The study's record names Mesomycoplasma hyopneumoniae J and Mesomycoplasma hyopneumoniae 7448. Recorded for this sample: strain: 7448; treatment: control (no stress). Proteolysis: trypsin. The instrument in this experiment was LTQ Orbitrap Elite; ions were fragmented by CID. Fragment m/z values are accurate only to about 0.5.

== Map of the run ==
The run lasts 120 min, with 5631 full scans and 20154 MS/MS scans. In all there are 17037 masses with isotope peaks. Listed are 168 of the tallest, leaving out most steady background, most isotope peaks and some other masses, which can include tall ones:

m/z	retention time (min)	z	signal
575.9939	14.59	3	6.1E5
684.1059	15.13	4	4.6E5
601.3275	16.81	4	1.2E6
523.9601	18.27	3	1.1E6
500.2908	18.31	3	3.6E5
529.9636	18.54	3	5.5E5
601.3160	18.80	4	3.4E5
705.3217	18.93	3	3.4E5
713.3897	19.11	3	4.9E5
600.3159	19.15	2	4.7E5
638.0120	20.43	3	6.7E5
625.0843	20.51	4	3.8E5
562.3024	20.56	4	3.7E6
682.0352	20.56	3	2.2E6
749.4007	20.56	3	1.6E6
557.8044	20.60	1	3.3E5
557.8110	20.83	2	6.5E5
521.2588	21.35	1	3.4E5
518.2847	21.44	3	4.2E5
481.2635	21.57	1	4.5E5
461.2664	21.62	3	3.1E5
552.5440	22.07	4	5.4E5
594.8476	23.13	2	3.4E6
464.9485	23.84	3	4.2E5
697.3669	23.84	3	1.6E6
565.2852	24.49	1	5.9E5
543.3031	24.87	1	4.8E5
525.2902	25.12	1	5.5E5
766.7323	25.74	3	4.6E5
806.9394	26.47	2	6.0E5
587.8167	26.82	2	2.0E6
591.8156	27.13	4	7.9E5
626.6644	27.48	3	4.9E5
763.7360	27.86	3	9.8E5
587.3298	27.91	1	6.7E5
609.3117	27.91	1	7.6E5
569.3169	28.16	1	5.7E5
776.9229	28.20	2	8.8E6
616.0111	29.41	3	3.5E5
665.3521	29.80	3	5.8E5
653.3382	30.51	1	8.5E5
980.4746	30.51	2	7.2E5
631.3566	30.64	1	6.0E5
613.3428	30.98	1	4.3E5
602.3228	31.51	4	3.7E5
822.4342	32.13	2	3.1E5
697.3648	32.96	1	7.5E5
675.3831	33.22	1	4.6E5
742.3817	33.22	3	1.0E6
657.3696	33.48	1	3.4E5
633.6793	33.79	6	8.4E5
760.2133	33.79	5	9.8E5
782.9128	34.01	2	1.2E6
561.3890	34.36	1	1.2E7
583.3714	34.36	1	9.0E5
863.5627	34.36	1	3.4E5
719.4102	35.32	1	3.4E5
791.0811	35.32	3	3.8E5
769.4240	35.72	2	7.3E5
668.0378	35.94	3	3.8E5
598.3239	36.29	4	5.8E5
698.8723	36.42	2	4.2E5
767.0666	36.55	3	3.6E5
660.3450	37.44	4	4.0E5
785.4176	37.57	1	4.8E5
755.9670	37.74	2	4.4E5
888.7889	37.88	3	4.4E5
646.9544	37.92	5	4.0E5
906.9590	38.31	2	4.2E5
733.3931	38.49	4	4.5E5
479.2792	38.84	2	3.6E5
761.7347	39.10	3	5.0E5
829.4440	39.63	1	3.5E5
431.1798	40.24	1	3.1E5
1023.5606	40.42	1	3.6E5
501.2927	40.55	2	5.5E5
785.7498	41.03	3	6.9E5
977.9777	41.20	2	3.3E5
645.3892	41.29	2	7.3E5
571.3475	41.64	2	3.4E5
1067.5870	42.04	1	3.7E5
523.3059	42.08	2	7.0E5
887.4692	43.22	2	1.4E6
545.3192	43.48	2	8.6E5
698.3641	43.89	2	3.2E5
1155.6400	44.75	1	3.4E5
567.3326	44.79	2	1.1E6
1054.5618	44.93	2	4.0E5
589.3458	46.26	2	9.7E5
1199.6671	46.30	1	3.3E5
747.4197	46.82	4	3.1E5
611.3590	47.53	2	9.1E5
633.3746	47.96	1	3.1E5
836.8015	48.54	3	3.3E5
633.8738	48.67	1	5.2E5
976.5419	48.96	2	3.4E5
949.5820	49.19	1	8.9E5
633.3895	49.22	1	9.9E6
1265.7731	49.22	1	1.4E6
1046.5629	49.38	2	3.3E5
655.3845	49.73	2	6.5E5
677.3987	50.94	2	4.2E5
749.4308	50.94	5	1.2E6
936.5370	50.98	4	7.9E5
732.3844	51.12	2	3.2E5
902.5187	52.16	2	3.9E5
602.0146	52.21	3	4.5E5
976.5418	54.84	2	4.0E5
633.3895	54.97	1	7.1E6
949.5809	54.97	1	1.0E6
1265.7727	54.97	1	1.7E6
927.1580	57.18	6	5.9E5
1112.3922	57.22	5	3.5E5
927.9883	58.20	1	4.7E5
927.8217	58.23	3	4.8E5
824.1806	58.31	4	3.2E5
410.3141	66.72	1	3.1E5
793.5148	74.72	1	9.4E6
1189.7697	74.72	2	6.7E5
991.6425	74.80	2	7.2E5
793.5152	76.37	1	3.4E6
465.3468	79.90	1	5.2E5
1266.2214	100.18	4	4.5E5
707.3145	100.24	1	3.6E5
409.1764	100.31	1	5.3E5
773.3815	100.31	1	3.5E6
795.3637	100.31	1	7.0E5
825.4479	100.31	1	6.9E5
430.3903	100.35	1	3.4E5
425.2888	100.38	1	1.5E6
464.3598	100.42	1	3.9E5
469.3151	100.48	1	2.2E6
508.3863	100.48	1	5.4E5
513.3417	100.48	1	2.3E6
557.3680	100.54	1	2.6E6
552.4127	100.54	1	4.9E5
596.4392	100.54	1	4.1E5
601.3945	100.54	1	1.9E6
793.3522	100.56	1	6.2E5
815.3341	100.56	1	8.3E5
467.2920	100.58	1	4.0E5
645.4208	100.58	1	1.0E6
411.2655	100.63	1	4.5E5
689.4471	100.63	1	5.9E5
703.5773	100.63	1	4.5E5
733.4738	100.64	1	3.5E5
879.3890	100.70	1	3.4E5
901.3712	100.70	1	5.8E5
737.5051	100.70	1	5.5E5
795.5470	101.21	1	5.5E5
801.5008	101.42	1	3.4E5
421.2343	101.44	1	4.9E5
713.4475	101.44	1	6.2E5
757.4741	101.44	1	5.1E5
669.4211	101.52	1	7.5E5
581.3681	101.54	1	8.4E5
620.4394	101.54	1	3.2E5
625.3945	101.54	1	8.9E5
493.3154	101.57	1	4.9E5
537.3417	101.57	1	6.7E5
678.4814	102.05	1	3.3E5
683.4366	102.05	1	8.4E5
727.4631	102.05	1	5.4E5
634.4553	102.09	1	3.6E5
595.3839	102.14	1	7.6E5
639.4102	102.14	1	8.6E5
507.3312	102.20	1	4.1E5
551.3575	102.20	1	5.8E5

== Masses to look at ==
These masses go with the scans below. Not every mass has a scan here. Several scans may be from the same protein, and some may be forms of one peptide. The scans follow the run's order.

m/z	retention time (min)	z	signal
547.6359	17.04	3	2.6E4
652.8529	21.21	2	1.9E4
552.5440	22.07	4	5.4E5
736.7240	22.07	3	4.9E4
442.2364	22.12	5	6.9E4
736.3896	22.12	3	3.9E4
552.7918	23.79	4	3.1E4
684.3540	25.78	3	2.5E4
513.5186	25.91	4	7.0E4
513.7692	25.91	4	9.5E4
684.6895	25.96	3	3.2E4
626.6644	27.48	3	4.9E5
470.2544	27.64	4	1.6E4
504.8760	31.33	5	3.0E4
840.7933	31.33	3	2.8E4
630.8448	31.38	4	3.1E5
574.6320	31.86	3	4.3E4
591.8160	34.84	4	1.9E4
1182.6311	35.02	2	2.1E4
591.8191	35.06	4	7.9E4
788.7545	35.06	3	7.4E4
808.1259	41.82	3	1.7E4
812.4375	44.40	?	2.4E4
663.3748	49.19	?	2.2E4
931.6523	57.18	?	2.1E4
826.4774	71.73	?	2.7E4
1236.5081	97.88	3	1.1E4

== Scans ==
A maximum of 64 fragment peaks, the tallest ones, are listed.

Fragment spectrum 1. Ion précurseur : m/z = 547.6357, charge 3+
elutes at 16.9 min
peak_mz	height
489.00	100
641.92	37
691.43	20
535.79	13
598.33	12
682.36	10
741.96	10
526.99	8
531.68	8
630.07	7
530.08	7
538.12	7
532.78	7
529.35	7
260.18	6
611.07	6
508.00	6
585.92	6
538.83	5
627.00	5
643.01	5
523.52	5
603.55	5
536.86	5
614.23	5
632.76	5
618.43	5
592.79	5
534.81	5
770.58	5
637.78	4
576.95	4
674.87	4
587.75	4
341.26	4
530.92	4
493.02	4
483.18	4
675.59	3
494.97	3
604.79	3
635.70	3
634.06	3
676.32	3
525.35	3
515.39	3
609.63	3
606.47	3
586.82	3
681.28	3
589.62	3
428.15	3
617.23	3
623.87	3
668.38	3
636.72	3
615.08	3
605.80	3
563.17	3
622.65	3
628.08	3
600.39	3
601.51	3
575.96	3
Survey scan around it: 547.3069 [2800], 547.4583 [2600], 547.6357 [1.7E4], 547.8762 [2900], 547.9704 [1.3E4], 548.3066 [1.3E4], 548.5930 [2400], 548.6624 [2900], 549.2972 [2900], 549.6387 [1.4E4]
Best hit: TGTVSPNPEKAVAEIK
Match confidence: very strong
From: Large ribosomal subunit protein uL1 (rplA, Q4A7R3)
Peak labels:
489.00 → y14-H2O³⁺
598.33 → y11²⁺
641.92 → y12²⁺
682.36 → b14-H2O²⁺ or y13-H2O²⁺
691.43 → y13²⁺ or b14²⁺
741.96 → y14²⁺

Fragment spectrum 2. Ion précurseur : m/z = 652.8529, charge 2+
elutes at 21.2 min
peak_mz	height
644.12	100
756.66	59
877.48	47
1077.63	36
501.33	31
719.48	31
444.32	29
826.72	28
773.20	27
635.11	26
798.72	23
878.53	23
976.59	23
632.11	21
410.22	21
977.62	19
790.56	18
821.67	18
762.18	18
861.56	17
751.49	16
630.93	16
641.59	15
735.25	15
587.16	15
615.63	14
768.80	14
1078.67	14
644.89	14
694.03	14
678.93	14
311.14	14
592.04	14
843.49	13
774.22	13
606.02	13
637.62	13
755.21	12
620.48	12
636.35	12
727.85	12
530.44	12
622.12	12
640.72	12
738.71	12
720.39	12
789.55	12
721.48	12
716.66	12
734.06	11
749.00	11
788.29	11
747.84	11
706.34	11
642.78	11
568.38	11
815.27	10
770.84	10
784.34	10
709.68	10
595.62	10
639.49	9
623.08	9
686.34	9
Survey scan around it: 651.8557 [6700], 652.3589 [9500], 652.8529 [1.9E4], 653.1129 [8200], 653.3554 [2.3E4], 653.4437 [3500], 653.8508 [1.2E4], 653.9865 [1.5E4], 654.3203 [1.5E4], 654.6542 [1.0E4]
Best hit: NLTVSASMGPSIK
Match confidence: very strong
From: Large ribosomal subunit protein uL1 (rplA, Q4A7R3)
Peak labels:
311.14 → b3-H2O
410.22 → b4-H2O
444.32 → y4
501.33 → y5
568.38 → b6-H2O
644.12 → precursor-H2O²⁺
719.48 → y7
720.39 → y7 M+1
790.56 → y8
843.49 → b9-H2O
861.56 → b9
877.48 → y9
878.53 → y9 M+1
976.59 → y10
1077.63 → y11
1078.67 → y11 M+1

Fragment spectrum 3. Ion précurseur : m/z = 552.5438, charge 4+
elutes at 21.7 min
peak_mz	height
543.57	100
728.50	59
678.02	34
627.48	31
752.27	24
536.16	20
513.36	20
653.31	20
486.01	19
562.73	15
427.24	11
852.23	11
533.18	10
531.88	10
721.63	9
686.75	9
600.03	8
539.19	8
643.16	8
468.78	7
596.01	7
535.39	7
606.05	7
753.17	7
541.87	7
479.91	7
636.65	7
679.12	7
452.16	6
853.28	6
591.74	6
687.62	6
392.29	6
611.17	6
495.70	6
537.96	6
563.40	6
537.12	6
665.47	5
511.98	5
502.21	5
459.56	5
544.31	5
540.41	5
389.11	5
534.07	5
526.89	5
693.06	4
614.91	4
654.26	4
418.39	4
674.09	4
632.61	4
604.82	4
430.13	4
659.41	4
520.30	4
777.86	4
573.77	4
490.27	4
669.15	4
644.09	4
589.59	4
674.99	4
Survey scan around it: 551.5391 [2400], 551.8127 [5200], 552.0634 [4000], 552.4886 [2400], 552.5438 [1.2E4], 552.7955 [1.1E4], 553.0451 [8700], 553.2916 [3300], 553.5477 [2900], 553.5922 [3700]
Best hit: RFEGYVTTEVLEGHLKNSK
Match confidence: very strong
From: Thioredoxin (MHP7448_0384, Q4A7Y4)
Peak labels:
427.24 → b7²⁺
486.01 → y13³⁺
490.27 → b4
513.36 → y9²⁺
533.18 → b9-H2O²⁺
562.73 → y10²⁺
627.48 → y11²⁺
653.31 → b5
654.26 → b5 M+1
678.02 → y12²⁺
728.50 → y13²⁺
752.27 → b6
753.17 → b6 M+1

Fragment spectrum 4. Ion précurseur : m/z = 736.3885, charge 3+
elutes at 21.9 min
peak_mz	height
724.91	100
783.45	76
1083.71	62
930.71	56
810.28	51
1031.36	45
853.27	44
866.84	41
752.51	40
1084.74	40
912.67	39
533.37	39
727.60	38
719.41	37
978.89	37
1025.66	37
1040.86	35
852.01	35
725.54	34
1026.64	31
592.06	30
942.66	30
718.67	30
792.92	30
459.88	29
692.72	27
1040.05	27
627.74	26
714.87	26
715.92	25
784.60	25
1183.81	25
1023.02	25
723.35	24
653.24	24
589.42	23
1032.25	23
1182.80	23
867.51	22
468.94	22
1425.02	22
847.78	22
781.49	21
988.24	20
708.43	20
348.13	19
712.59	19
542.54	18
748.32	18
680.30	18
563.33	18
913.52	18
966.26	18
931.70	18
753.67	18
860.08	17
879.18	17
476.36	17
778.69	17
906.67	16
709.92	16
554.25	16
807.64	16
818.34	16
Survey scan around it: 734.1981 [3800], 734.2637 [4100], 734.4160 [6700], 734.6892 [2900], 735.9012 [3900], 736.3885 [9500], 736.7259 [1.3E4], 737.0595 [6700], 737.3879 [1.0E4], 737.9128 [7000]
Best hit: RFEGYVTTEVLEGHLKNSK
Match confidence: very strong
From: Thioredoxin (MHP7448_0384, Q4A7Y4)
Peak labels:
348.13 → y3
476.36 → y4
533.37 → b9-H2O²⁺
542.54 → b9²⁺
589.42 → y5
592.06 → b10²⁺
627.74 → y11²⁺
708.43 → y6-H2O
752.51 → b6
753.67 → b6 M+1
783.45 → y7
784.60 → y7 M+1
810.28 → b14²⁺
853.27 → b7
866.84 → b15²⁺
879.18 → y16-H2O²⁺
912.67 → y8
913.52 → y8 M+1
930.71 → b16²⁺
1025.66 → y9
1031.36 → b18²⁺
1083.71 → b9
1084.74 → b9 M+1
1182.80 → b10

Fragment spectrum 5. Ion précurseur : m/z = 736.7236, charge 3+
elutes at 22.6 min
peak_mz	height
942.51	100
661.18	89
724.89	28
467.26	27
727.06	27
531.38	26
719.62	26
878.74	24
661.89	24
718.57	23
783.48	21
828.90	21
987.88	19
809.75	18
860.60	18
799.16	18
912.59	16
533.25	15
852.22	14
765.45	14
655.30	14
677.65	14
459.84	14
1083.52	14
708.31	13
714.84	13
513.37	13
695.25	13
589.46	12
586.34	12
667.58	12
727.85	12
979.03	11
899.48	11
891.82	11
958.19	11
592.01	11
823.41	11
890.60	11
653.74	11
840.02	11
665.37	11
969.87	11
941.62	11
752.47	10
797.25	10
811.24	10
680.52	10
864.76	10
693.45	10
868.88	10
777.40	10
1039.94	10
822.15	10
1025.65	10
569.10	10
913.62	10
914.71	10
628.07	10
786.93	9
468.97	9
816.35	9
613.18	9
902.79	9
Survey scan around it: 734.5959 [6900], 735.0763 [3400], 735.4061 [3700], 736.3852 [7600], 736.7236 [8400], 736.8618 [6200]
Best hit: RFEGYVTTEVLEGHLKNSK via the M+1 peak
Match confidence: very strong
From: Thioredoxin (MHP7448_0384, Q4A7Y4)
Peak labels:
589.46 → y5
592.01 → b10²⁺
752.47 → b6
783.48 → y7
912.59 → y8
913.62 → y8 M+1
1025.65 → y9
1083.52 → b9

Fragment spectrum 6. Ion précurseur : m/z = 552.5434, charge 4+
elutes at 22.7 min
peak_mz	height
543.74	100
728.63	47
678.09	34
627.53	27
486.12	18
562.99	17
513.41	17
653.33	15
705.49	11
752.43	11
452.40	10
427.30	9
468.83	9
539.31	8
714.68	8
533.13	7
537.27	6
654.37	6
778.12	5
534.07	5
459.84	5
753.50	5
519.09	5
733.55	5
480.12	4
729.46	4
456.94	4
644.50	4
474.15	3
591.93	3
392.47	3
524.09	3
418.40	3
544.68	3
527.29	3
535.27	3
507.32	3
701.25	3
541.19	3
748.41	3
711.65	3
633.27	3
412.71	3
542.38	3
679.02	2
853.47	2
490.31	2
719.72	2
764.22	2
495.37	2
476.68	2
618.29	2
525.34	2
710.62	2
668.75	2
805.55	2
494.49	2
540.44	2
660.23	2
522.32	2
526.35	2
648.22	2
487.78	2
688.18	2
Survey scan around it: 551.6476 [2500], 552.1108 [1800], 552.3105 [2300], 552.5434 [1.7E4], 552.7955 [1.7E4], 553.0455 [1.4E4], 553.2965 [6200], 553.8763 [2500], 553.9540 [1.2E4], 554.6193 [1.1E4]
Same neutral mass as scan 4, at another charge. The peaks in common include scan 4's b6, b7 and y11²⁺.
Best hit: RFEGYVTTEVLEGHLKNSK
Match confidence: very strong
From: Thioredoxin (MHP7448_0384, Q4A7Y4)
Peak labels:
427.30 → b7²⁺
452.40 → y12³⁺
486.12 → y13³⁺
490.31 → b4
513.41 → y9²⁺
562.99 → y10²⁺
627.53 → y11²⁺
653.33 → b5
654.37 → b5 M+1
678.09 → y12²⁺
728.63 → y13²⁺
752.43 → b6
753.50 → b6 M+1
853.47 → b7

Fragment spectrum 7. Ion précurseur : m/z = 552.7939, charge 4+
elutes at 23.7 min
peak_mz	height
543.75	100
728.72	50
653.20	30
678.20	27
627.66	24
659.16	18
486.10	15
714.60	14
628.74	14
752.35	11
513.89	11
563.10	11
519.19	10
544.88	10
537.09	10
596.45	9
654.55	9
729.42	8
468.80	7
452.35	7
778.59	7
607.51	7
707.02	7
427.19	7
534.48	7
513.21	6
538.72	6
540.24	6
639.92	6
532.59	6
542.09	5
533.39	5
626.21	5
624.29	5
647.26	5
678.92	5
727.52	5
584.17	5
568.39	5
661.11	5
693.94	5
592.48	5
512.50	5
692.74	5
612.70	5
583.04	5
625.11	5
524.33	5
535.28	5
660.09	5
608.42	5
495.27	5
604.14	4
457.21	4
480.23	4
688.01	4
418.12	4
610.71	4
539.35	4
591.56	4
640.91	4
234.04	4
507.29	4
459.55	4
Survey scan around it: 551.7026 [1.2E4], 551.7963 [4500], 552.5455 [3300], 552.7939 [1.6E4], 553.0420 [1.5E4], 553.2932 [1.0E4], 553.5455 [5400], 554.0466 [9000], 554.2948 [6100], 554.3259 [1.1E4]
Compared with scan 3, the neutral mass is about 1.00 Da heavier. Shared peaks include that scan's b5, b6, y11²⁺, y12²⁺ and y13²⁺.
Best hit: RFEGYVTTEVLEGHLKN(deam)SK
Match confidence: moderate
Next best: RFEGYVTTEVLEGHLKNSK via the M+1 peak [very weak]
The 1 Da shift has two readings: isotope or deamidation.
From: Thioredoxin (MHP7448_0384, Q4A7Y4)
Peak labels under the best match:
513.89 → y9²⁺
627.66 → y11²⁺
653.20 → b5
659.16 → b17³⁺
678.20 → y12²⁺
727.52 → y6
728.72 → y13²⁺
752.35 → b6

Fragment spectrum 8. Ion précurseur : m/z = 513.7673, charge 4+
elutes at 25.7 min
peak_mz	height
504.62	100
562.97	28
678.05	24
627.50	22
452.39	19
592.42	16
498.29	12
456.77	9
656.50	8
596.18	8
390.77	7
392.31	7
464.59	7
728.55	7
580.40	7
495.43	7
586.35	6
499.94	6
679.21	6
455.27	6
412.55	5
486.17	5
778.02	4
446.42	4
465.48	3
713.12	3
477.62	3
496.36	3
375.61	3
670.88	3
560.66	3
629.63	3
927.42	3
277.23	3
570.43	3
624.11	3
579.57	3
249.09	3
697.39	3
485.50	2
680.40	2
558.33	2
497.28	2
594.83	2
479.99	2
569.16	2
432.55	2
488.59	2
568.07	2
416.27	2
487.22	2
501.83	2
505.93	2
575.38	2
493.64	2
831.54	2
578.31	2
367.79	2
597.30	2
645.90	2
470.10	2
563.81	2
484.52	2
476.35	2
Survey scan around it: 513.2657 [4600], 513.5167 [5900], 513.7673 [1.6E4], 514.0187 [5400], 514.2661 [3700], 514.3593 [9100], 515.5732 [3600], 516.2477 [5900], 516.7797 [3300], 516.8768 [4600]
Best hit: FEGYVTTEVLEGHLKNSK via the M+1 peak
Match confidence: very strong
From: Thioredoxin (MHP7448_0384, Q4A7Y4)
Peak labels:
277.23 → b2
452.39 → y12³⁺
456.77 → y8²⁺
476.35 → y4
504.62 → b9-H2O²⁺ or y9-H2O²⁺
562.97 → y10²⁺
592.42 → y16³⁺
596.18 → b5
597.30 → b5 M+1
627.50 → y11²⁺
678.05 → y12²⁺
697.39 → b6
728.55 → y13²⁺
778.02 → y14²⁺
927.42 → b8

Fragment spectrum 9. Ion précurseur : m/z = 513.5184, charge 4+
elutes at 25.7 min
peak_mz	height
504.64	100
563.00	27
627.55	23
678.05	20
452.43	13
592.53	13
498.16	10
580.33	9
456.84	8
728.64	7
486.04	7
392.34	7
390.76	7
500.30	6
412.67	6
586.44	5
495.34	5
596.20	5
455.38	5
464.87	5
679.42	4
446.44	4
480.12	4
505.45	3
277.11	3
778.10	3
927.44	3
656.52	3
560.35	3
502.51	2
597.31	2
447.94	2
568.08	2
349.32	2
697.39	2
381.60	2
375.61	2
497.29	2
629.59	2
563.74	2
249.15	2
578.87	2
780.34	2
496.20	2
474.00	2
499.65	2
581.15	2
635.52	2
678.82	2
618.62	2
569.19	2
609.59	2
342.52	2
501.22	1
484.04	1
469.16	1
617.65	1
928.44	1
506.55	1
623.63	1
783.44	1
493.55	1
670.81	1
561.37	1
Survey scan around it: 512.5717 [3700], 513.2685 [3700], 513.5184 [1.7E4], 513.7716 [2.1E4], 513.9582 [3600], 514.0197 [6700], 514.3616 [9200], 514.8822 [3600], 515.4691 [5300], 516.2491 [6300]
Compared with scan 4, the neutral mass is about 156.10 Da lighter. Shared peaks include scan 4's y11²⁺. Moved by the same mass: scan 4's b6 to 596.20 (b5 here), b7 to 697.39 (b6 here), b9 to 927.44 (b8 here).
Best hit: FEGYVTTEVLEGHLKNSK
Match confidence: very strong
From: Thioredoxin (MHP7448_0384, Q4A7Y4)
Peak labels:
277.11 → b2
452.43 → y12³⁺
456.84 → y8²⁺
497.29 → b4
504.64 → b9-H2O²⁺ or y9-H2O²⁺
563.00 → y10²⁺
592.53 → y16³⁺
596.20 → b5
597.31 → b5 M+1
627.55 → y11²⁺
678.05 → y12²⁺
697.39 → b6
728.64 → y13²⁺
778.10 → y14²⁺
927.44 → b8
928.44 → b8 M+1

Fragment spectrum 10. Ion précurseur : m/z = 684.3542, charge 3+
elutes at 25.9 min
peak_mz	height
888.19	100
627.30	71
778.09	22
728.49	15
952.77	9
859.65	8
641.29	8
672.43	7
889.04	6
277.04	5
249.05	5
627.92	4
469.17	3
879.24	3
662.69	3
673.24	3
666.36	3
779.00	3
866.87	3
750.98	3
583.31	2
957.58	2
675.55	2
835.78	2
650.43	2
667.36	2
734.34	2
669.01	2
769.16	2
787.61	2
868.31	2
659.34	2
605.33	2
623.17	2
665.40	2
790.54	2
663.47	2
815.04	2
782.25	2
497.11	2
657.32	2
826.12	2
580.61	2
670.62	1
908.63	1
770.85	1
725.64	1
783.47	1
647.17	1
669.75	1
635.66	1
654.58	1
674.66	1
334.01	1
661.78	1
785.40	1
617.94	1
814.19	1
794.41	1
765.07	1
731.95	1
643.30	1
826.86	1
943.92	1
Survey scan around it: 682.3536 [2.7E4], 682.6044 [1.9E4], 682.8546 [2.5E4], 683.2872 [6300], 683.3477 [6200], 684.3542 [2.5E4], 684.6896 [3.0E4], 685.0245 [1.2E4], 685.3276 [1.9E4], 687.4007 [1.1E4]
The same neutral mass as scan 9, at another charge and at about the same time. Shared peaks include scan 9's b2, y11²⁺, y13²⁺ and y14²⁺.
Best hit: FEGYVTTEVLEGHLKNSK
Match confidence: strong
From: Thioredoxin (MHP7448_0384, Q4A7Y4)
Peak labels:
277.04 → b2
469.17 → a4
627.30 → y11²⁺
728.49 → y13²⁺
778.09 → y14²⁺
859.65 → y15²⁺
888.19 → y16²⁺
952.77 → y17²⁺

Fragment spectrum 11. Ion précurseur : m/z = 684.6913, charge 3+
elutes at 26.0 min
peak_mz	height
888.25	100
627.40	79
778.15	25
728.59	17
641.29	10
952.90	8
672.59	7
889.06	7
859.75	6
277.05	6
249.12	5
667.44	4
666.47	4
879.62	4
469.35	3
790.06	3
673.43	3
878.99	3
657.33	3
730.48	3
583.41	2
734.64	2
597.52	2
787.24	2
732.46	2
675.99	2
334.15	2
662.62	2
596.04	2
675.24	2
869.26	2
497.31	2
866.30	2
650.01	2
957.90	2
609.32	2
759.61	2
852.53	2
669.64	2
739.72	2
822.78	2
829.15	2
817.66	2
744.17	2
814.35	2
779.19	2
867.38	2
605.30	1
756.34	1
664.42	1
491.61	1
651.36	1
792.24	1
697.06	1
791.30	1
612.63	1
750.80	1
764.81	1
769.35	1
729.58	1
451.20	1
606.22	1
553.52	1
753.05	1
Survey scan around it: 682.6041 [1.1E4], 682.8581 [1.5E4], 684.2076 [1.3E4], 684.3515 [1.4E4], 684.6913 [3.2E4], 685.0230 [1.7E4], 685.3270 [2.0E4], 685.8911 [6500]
Best hit: FEGYVTTEVLEGHLKNSK via the M+1 peak
Match confidence: moderate
Next best: FEGYVTTEVLEGHLKN(deam)SK [very weak]
The 1 Da shift has two readings: isotope or deamidation.
From: Thioredoxin (MHP7448_0384, Q4A7Y4)
Peak labels under the best match:
277.05 → b2
334.15 → b3
627.40 → y11²⁺
728.59 → y13²⁺
778.15 → y14²⁺
859.75 → y15²⁺
878.99 → y16-H2O²⁺
888.25 → y16²⁺
952.90 → b17²⁺ or y17²⁺

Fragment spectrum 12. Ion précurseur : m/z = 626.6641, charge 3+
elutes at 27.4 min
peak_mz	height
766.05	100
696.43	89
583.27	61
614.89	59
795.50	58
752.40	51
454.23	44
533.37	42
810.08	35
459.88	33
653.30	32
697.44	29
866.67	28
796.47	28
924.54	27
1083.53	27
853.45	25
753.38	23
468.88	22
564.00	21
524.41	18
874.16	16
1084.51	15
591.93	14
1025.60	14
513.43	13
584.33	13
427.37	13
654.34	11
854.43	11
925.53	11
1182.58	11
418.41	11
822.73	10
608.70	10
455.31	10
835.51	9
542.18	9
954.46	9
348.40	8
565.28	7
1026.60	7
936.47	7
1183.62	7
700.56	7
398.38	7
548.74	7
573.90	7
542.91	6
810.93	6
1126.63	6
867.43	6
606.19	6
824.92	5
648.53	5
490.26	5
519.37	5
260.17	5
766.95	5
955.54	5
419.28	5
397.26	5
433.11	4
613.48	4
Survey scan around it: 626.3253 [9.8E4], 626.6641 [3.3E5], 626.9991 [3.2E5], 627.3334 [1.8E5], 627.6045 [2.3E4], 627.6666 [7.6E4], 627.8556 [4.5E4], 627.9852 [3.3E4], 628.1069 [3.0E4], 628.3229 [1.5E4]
Relative to scan 4, this peptide measures about 329.17 Da lighter. The peaks in common include that scan's b6, b7, b9, b9²⁺, b10, b10²⁺, b14²⁺ and b15²⁺. Moved by the same mass: that scan's y5 to 260.17 (y2 here), y7 to 454.23 (y4 here), y8 to 583.27 (y5 here), y9 to 696.43 (y6 here).
Best hit: RFEGYVTTEVLEGHLK
Match confidence: very strong
From: Thioredoxin (MHP7448_0384, Q4A7Y4)
Peak labels:
260.17 → y2
397.26 → y3
398.38 → y7²⁺
427.37 → b7²⁺
433.11 → b3
454.23 → y4
455.31 → y4 M+1
468.88 → b8-H2O²⁺
490.26 → b4
513.43 → y9²⁺
533.37 → b9-H2O²⁺
542.18 → b9²⁺
564.00 → y10²⁺
565.28 → y5-H2O
583.27 → y5
584.33 → y5 M+1
591.93 → b10²⁺
613.48 → y11²⁺
648.53 → b11²⁺
653.30 → b5
654.34 → b5 M+1
696.43 → y6
697.44 → y6 M+1
752.40 → b6
753.38 → b6 M+1
795.50 → y7
796.47 → y7 M+1
810.08 → b14²⁺
835.51 → b7-H2O
853.45 → b7
854.43 → b7 M+1
866.67 → b15²⁺
924.54 → y8
925.53 → y8 M+1
936.47 → b8-H2O
954.46 → b8
955.54 → b8 M+1
1025.60 → y9
1026.60 → y9 M+1
1083.53 → b9
1084.51 → b9 M+1
1126.63 → y10
1182.58 → b10
1183.62 → b10 M+1

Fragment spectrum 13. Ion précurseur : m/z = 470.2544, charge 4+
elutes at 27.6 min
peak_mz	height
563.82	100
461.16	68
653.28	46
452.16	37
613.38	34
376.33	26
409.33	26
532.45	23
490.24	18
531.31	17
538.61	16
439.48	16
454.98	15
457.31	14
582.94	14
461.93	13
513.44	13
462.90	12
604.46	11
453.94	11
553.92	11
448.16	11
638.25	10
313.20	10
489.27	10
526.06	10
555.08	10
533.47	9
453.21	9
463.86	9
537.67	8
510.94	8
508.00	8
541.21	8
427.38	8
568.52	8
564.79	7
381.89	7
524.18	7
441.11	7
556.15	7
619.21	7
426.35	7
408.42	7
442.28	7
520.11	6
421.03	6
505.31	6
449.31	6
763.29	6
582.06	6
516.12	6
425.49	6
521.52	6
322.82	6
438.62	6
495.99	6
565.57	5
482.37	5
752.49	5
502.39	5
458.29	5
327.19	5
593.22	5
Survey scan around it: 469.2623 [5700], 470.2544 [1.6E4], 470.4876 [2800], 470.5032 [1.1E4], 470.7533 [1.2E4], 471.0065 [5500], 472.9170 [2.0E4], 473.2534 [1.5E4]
The same neutral mass as scan 12, at another charge and at about the same time. Recurring here: that scan's b4, b5, y9²⁺, y10²⁺ and y11²⁺.
Best hit: RFEGYVTTEVLEGHLK
Match confidence: very strong
From: Thioredoxin (MHP7448_0384, Q4A7Y4)
Peak labels:
409.33 → y11³⁺
453.94 → y4 or y8-H2O²⁺
490.24 → b4
513.44 → y9²⁺
563.82 → y10²⁺
613.38 → y11²⁺
653.28 → b5

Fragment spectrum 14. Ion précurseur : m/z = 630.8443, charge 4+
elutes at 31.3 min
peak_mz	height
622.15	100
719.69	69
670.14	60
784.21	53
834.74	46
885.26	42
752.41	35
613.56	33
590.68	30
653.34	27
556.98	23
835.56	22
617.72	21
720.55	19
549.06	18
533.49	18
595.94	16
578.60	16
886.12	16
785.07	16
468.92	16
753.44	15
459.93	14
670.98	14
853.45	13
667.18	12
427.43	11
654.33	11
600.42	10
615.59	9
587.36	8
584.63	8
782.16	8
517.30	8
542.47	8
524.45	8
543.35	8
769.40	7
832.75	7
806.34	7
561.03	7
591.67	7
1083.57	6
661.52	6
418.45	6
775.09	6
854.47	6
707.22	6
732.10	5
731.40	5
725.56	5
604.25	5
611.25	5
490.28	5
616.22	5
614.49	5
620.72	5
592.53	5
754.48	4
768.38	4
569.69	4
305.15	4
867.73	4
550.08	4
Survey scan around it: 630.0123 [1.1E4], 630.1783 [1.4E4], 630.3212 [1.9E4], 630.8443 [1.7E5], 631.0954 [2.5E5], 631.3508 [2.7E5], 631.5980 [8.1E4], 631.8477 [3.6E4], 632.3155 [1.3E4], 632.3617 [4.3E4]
Against scan 3, this peptide measures about 313.20 Da heavier. The peaks in common include that scan's b4, b5, b6 and b7²⁺. Shifted by that mass, divided by the ion's charge: that scan's y9²⁺ to 670.14 (y12²⁺ here), y10²⁺ to 719.69 (y13²⁺ here), y11²⁺ to 784.21 (y14²⁺ here), y12²⁺ to 834.74 (y15²⁺ here), y13²⁺ to 885.26 (y16²⁺ here).
Best hit: RFEGYVTTEVLEGHLKNSKLIS
Match confidence: very strong
From: Thioredoxin (MHP7448_0384, Q4A7Y4)
Peak labels:
427.43 → b7²⁺
490.28 → b4
542.47 → b9²⁺
549.06 → y10²⁺
556.98 → y15³⁺
590.68 → y16³⁺
613.56 → y11²⁺
653.34 → b5
654.33 → b5 M+1
670.14 → y12²⁺
719.69 → y13²⁺
752.41 → b6
753.44 → b6 M+1
784.21 → y14²⁺
834.74 → y15²⁺
853.45 → b7
854.47 → b7 M+1
885.26 → y16²⁺
1083.57 → b9

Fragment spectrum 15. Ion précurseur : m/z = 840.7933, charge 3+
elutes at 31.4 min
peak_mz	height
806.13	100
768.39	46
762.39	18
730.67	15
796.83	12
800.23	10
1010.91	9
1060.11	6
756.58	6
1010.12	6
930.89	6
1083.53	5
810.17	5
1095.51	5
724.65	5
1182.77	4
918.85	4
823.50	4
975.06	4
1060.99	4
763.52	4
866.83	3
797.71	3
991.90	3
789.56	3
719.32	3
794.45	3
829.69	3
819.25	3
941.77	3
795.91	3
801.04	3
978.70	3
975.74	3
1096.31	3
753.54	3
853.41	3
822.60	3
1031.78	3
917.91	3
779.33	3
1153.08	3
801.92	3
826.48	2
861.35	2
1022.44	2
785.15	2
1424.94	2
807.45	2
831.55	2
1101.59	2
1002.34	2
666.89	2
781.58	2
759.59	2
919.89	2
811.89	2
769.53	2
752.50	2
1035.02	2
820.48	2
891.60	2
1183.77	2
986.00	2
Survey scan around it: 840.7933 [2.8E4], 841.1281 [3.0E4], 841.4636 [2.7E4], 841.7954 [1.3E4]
Same neutral mass as scan 14, in a different charge state and at about the same time. The peaks in common include that scan's b6, b7 and b9.
Best hit: RFEGYVTTEVLEGHLKNSKLIS
Match confidence: strong
From: Thioredoxin (MHP7448_0384, Q4A7Y4)
Peak labels:
730.67 → b19³⁺
752.50 → b6
762.39 → b20-H2O³⁺
768.39 → b20³⁺
789.56 → y7
806.13 → b21³⁺
853.41 → b7
1083.53 → b9

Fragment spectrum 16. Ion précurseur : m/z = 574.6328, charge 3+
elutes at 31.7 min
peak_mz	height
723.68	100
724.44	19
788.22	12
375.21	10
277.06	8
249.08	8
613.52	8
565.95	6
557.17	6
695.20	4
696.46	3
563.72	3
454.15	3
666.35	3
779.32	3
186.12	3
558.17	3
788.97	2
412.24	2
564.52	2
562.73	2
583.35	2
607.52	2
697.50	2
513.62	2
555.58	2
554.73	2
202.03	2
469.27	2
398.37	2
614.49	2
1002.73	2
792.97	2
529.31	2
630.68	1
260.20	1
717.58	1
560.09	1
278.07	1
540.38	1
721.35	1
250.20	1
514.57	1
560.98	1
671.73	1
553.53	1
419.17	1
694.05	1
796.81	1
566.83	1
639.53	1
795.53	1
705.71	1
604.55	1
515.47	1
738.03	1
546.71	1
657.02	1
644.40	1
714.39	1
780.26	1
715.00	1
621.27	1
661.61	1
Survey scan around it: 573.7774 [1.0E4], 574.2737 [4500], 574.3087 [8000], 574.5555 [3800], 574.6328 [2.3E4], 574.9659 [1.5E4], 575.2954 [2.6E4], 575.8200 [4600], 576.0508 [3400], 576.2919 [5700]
Against scan 12, this peptide measures about 156.09 Da lighter. Recurring here: scan 12's y5, y6, y10²⁺ and y11²⁺. Shifted by that mass: that scan's b3 to 277.06 (b2 here).
Best hit: FEGYVTTEVLEGHLK
Match confidence: very strong
From: Thioredoxin (MHP7448_0384, Q4A7Y4)
Peak labels:
249.08 → a2
277.06 → b2
563.72 → y10²⁺
583.35 → y5
613.52 → y11²⁺
695.20 → y12²⁺
696.46 → y6
697.50 → y6 M+1
723.68 → y13²⁺
788.22 → y14²⁺ or b14²⁺

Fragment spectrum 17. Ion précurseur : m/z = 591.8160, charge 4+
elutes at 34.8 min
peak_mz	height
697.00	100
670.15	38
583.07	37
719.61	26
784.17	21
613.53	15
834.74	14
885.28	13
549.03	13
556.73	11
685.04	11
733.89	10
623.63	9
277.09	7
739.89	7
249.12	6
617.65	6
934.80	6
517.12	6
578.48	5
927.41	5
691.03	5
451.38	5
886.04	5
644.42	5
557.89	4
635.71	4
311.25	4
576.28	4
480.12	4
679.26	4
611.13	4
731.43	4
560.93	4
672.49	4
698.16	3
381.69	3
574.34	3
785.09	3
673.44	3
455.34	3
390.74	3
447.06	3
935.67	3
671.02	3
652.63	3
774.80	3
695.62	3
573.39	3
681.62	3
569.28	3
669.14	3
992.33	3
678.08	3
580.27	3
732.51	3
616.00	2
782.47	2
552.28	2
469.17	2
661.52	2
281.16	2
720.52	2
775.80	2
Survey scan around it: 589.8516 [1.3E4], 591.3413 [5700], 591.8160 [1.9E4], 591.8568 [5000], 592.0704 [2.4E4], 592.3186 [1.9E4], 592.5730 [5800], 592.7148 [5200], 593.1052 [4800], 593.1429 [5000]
Relative to scan 14, the neutral mass is about 156.11 Da lighter. Recurring here: scan 14's y10²⁺, y11²⁺, y12²⁺, y13²⁺, y14²⁺, y15²⁺, y15³⁺ and y16²⁺. Shifted by that mass: that scan's b9 to 927.41 (b8 here).
Best hit: FEGYVTTEVLEGHLKNSKLIS
Match confidence: very strong
From: Thioredoxin (MHP7448_0384, Q4A7Y4)
Peak labels:
277.09 → b2
549.03 → y10²⁺
556.73 → y15³⁺
613.53 → y11²⁺
623.63 → y17³⁺
670.15 → y12²⁺
697.00 → y19³⁺
719.61 → y13²⁺
733.89 → y20-H2O³⁺
784.17 → y14²⁺
834.74 → y15²⁺
885.28 → y16²⁺
927.41 → b8

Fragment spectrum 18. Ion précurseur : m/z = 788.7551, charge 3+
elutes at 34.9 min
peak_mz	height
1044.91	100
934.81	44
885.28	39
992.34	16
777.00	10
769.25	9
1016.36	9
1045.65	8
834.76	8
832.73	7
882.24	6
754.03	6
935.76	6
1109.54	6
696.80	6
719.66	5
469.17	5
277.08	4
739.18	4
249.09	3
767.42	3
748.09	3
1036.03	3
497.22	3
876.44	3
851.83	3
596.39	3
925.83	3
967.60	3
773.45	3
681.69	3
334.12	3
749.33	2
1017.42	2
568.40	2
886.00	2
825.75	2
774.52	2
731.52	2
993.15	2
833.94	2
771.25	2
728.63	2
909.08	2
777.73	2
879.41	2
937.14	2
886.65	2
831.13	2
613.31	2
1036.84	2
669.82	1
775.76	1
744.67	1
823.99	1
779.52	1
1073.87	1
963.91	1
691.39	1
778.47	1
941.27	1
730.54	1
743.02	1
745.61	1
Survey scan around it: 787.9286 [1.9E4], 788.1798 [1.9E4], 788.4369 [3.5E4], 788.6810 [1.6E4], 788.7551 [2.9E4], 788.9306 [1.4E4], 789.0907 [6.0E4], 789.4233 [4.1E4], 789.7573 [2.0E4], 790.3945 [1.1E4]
The same neutral mass as scan 17, at another charge and at about the same time. Shared peaks include that scan's b2, y13²⁺, y15²⁺ and y16²⁺.
Best hit: FEGYVTTEVLEGHLKNSKLIS
Match confidence: very strong
From: Thioredoxin (MHP7448_0384, Q4A7Y4)
Peak labels:
277.08 → b2
334.12 → b3
497.22 → b4
596.39 → b5
719.66 → y13²⁺
834.76 → y15²⁺
885.28 → y16²⁺
934.81 → y17²⁺
1016.36 → y18²⁺
1044.91 → y19²⁺

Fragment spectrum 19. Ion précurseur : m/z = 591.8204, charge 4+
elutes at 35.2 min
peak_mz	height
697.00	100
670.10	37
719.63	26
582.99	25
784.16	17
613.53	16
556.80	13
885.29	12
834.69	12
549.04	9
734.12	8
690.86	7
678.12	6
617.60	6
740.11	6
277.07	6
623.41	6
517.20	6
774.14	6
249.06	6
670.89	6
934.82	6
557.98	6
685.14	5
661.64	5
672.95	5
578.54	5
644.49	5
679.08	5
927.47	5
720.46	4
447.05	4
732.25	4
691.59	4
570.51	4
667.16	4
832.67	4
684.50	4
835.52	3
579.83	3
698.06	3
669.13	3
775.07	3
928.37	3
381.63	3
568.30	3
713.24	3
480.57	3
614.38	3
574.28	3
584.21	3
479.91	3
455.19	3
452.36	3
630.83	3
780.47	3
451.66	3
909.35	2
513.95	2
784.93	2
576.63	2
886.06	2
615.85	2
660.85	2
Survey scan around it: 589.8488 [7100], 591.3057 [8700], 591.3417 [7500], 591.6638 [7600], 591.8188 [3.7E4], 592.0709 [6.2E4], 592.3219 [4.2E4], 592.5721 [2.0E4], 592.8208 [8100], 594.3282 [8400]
The same neutral mass as scan 18, at another charge and at about the same time. The peaks in common include that scan's b2, y13²⁺, y15²⁺ and y16²⁺.
Best hit: FEGYVTTEVLEGHLKNSKLIS
Match confidence: very strong
From: Thioredoxin (MHP7448_0384, Q4A7Y4)
Peak labels:
277.07 → b2
549.04 → y10²⁺
556.80 → y15³⁺
613.53 → y11²⁺
670.10 → y12²⁺
697.00 → y19³⁺
719.63 → y13²⁺
784.16 → y14²⁺
834.69 → y15²⁺
885.29 → y16²⁺
927.47 → b8
928.37 → b8 M+1

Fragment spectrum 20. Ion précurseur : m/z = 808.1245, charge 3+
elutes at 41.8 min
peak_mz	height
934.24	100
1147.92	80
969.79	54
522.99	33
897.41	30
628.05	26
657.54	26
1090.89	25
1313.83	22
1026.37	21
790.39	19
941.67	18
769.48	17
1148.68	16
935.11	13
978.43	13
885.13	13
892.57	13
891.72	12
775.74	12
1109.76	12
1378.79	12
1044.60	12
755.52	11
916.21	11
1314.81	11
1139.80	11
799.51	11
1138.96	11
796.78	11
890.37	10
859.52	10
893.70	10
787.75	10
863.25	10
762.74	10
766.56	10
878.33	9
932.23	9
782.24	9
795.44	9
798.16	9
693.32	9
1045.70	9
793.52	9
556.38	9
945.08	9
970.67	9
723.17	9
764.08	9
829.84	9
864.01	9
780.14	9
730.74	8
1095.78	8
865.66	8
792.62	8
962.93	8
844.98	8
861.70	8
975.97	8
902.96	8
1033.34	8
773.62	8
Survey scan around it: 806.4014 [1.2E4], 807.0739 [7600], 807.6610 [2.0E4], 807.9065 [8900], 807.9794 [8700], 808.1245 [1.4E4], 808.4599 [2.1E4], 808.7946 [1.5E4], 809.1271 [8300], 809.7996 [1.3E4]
Best hit: KNEIAPIVLMPGDPLRAEFIAK
Match confidence: very strong
From: Uridine phosphorylase (deoD, Q4A8S8)
Peak labels:
522.99 → y9²⁺
556.38 → b5
657.54 → y12²⁺
723.17 → y13²⁺
766.56 → b7
865.66 → b8
934.24 → y17²⁺
969.79 → y18²⁺
1026.37 → y19²⁺
1044.60 → y9
1045.70 → y9 M+1
1090.89 → y20²⁺
1109.76 → b10
1138.96 → b21²⁺ or y21-H2O²⁺
1147.92 → y21²⁺
1313.83 → y12
1314.81 → y12 M+1
1378.79 → b13

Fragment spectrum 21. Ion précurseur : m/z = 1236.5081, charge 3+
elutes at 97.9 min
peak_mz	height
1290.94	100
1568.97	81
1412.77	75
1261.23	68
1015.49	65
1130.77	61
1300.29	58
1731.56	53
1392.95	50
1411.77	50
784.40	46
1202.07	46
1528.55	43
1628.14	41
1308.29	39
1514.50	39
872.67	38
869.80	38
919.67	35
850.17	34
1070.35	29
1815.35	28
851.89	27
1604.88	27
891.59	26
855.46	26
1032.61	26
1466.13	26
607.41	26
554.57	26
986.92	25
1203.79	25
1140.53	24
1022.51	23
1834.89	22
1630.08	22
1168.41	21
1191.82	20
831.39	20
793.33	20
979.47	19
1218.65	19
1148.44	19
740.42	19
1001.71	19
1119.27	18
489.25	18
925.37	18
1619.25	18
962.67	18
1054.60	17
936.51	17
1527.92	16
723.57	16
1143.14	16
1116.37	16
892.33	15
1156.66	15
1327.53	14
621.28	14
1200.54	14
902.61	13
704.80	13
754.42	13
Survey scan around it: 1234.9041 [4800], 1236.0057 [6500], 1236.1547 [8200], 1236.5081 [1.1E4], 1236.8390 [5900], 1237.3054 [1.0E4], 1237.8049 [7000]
Best hit: unknown

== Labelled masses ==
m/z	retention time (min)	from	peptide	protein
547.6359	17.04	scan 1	TGTVSPNPEKAVAEIK	rplA
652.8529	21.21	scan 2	NLTVSASMGPSIK	rplA
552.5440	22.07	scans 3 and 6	RFEGYVTTEVLEGHLKNSK	Thioredoxin (Q4A7Y4)
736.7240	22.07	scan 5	RFEGYVTTEVLEGHLKNSK via the M+1 peak	Thioredoxin (Q4A7Y4)
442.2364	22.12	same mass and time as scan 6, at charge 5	RFEGYVTTEVLEGHLKNSK	Thioredoxin (Q4A7Y4)
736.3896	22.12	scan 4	RFEGYVTTEVLEGHLKNSK	Thioredoxin (Q4A7Y4)
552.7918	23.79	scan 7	RFEGYVTTEVLEGHLKN(deam)SK (uncertain)	Thioredoxin (Q4A7Y4)
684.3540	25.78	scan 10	FEGYVTTEVLEGHLKNSK	Thioredoxin (Q4A7Y4)
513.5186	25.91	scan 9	FEGYVTTEVLEGHLKNSK	Thioredoxin (Q4A7Y4)
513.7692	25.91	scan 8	FEGYVTTEVLEGHLKNSK via the M+1 peak	Thioredoxin (Q4A7Y4)
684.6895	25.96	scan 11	FEGYVTTEVLEGHLKNSK via the M+1 peak (uncertain)	Thioredoxin (Q4A7Y4)
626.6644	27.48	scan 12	RFEGYVTTEVLEGHLK	Thioredoxin (Q4A7Y4)
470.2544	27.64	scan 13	RFEGYVTTEVLEGHLK	Thioredoxin (Q4A7Y4)
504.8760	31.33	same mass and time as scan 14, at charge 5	RFEGYVTTEVLEGHLKNSKLIS	Thioredoxin (Q4A7Y4)
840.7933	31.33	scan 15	RFEGYVTTEVLEGHLKNSKLIS	Thioredoxin (Q4A7Y4)
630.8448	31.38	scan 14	RFEGYVTTEVLEGHLKNSKLIS	Thioredoxin (Q4A7Y4)
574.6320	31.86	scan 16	FEGYVTTEVLEGHLK	Thioredoxin (Q4A7Y4)
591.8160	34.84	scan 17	FEGYVTTEVLEGHLKNSKLIS	Thioredoxin (Q4A7Y4)
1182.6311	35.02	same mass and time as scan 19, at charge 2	FEGYVTTEVLEGHLKNSKLIS	Thioredoxin (Q4A7Y4)
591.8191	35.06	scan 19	FEGYVTTEVLEGHLKNSKLIS	Thioredoxin (Q4A7Y4)
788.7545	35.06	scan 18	FEGYVTTEVLEGHLKNSKLIS	Thioredoxin (Q4A7Y4)
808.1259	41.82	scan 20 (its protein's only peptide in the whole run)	KNEIAPIVLMPGDPLRAEFIAK	deoD (rests on one peptide)
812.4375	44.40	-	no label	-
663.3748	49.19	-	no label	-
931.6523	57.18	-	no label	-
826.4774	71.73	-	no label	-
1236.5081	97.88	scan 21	no label	-

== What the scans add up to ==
- Scans 1 and 2: 2 peptides of Large ribosomal subunit protein uL1 (rplA, Q4A7R3). These scans cover residues 144-159 and 213-225 of its 231 residues.
- Scans 3, 4, 5, 6, 7, 8, 9, 10, 11, 12, 13, 14, 15, 16, 17, 18 and 19: 6 peptides of Thioredoxin (MHP7448_0384, Q4A7Y4). These scans cover residues 89-110 of its 110 residues.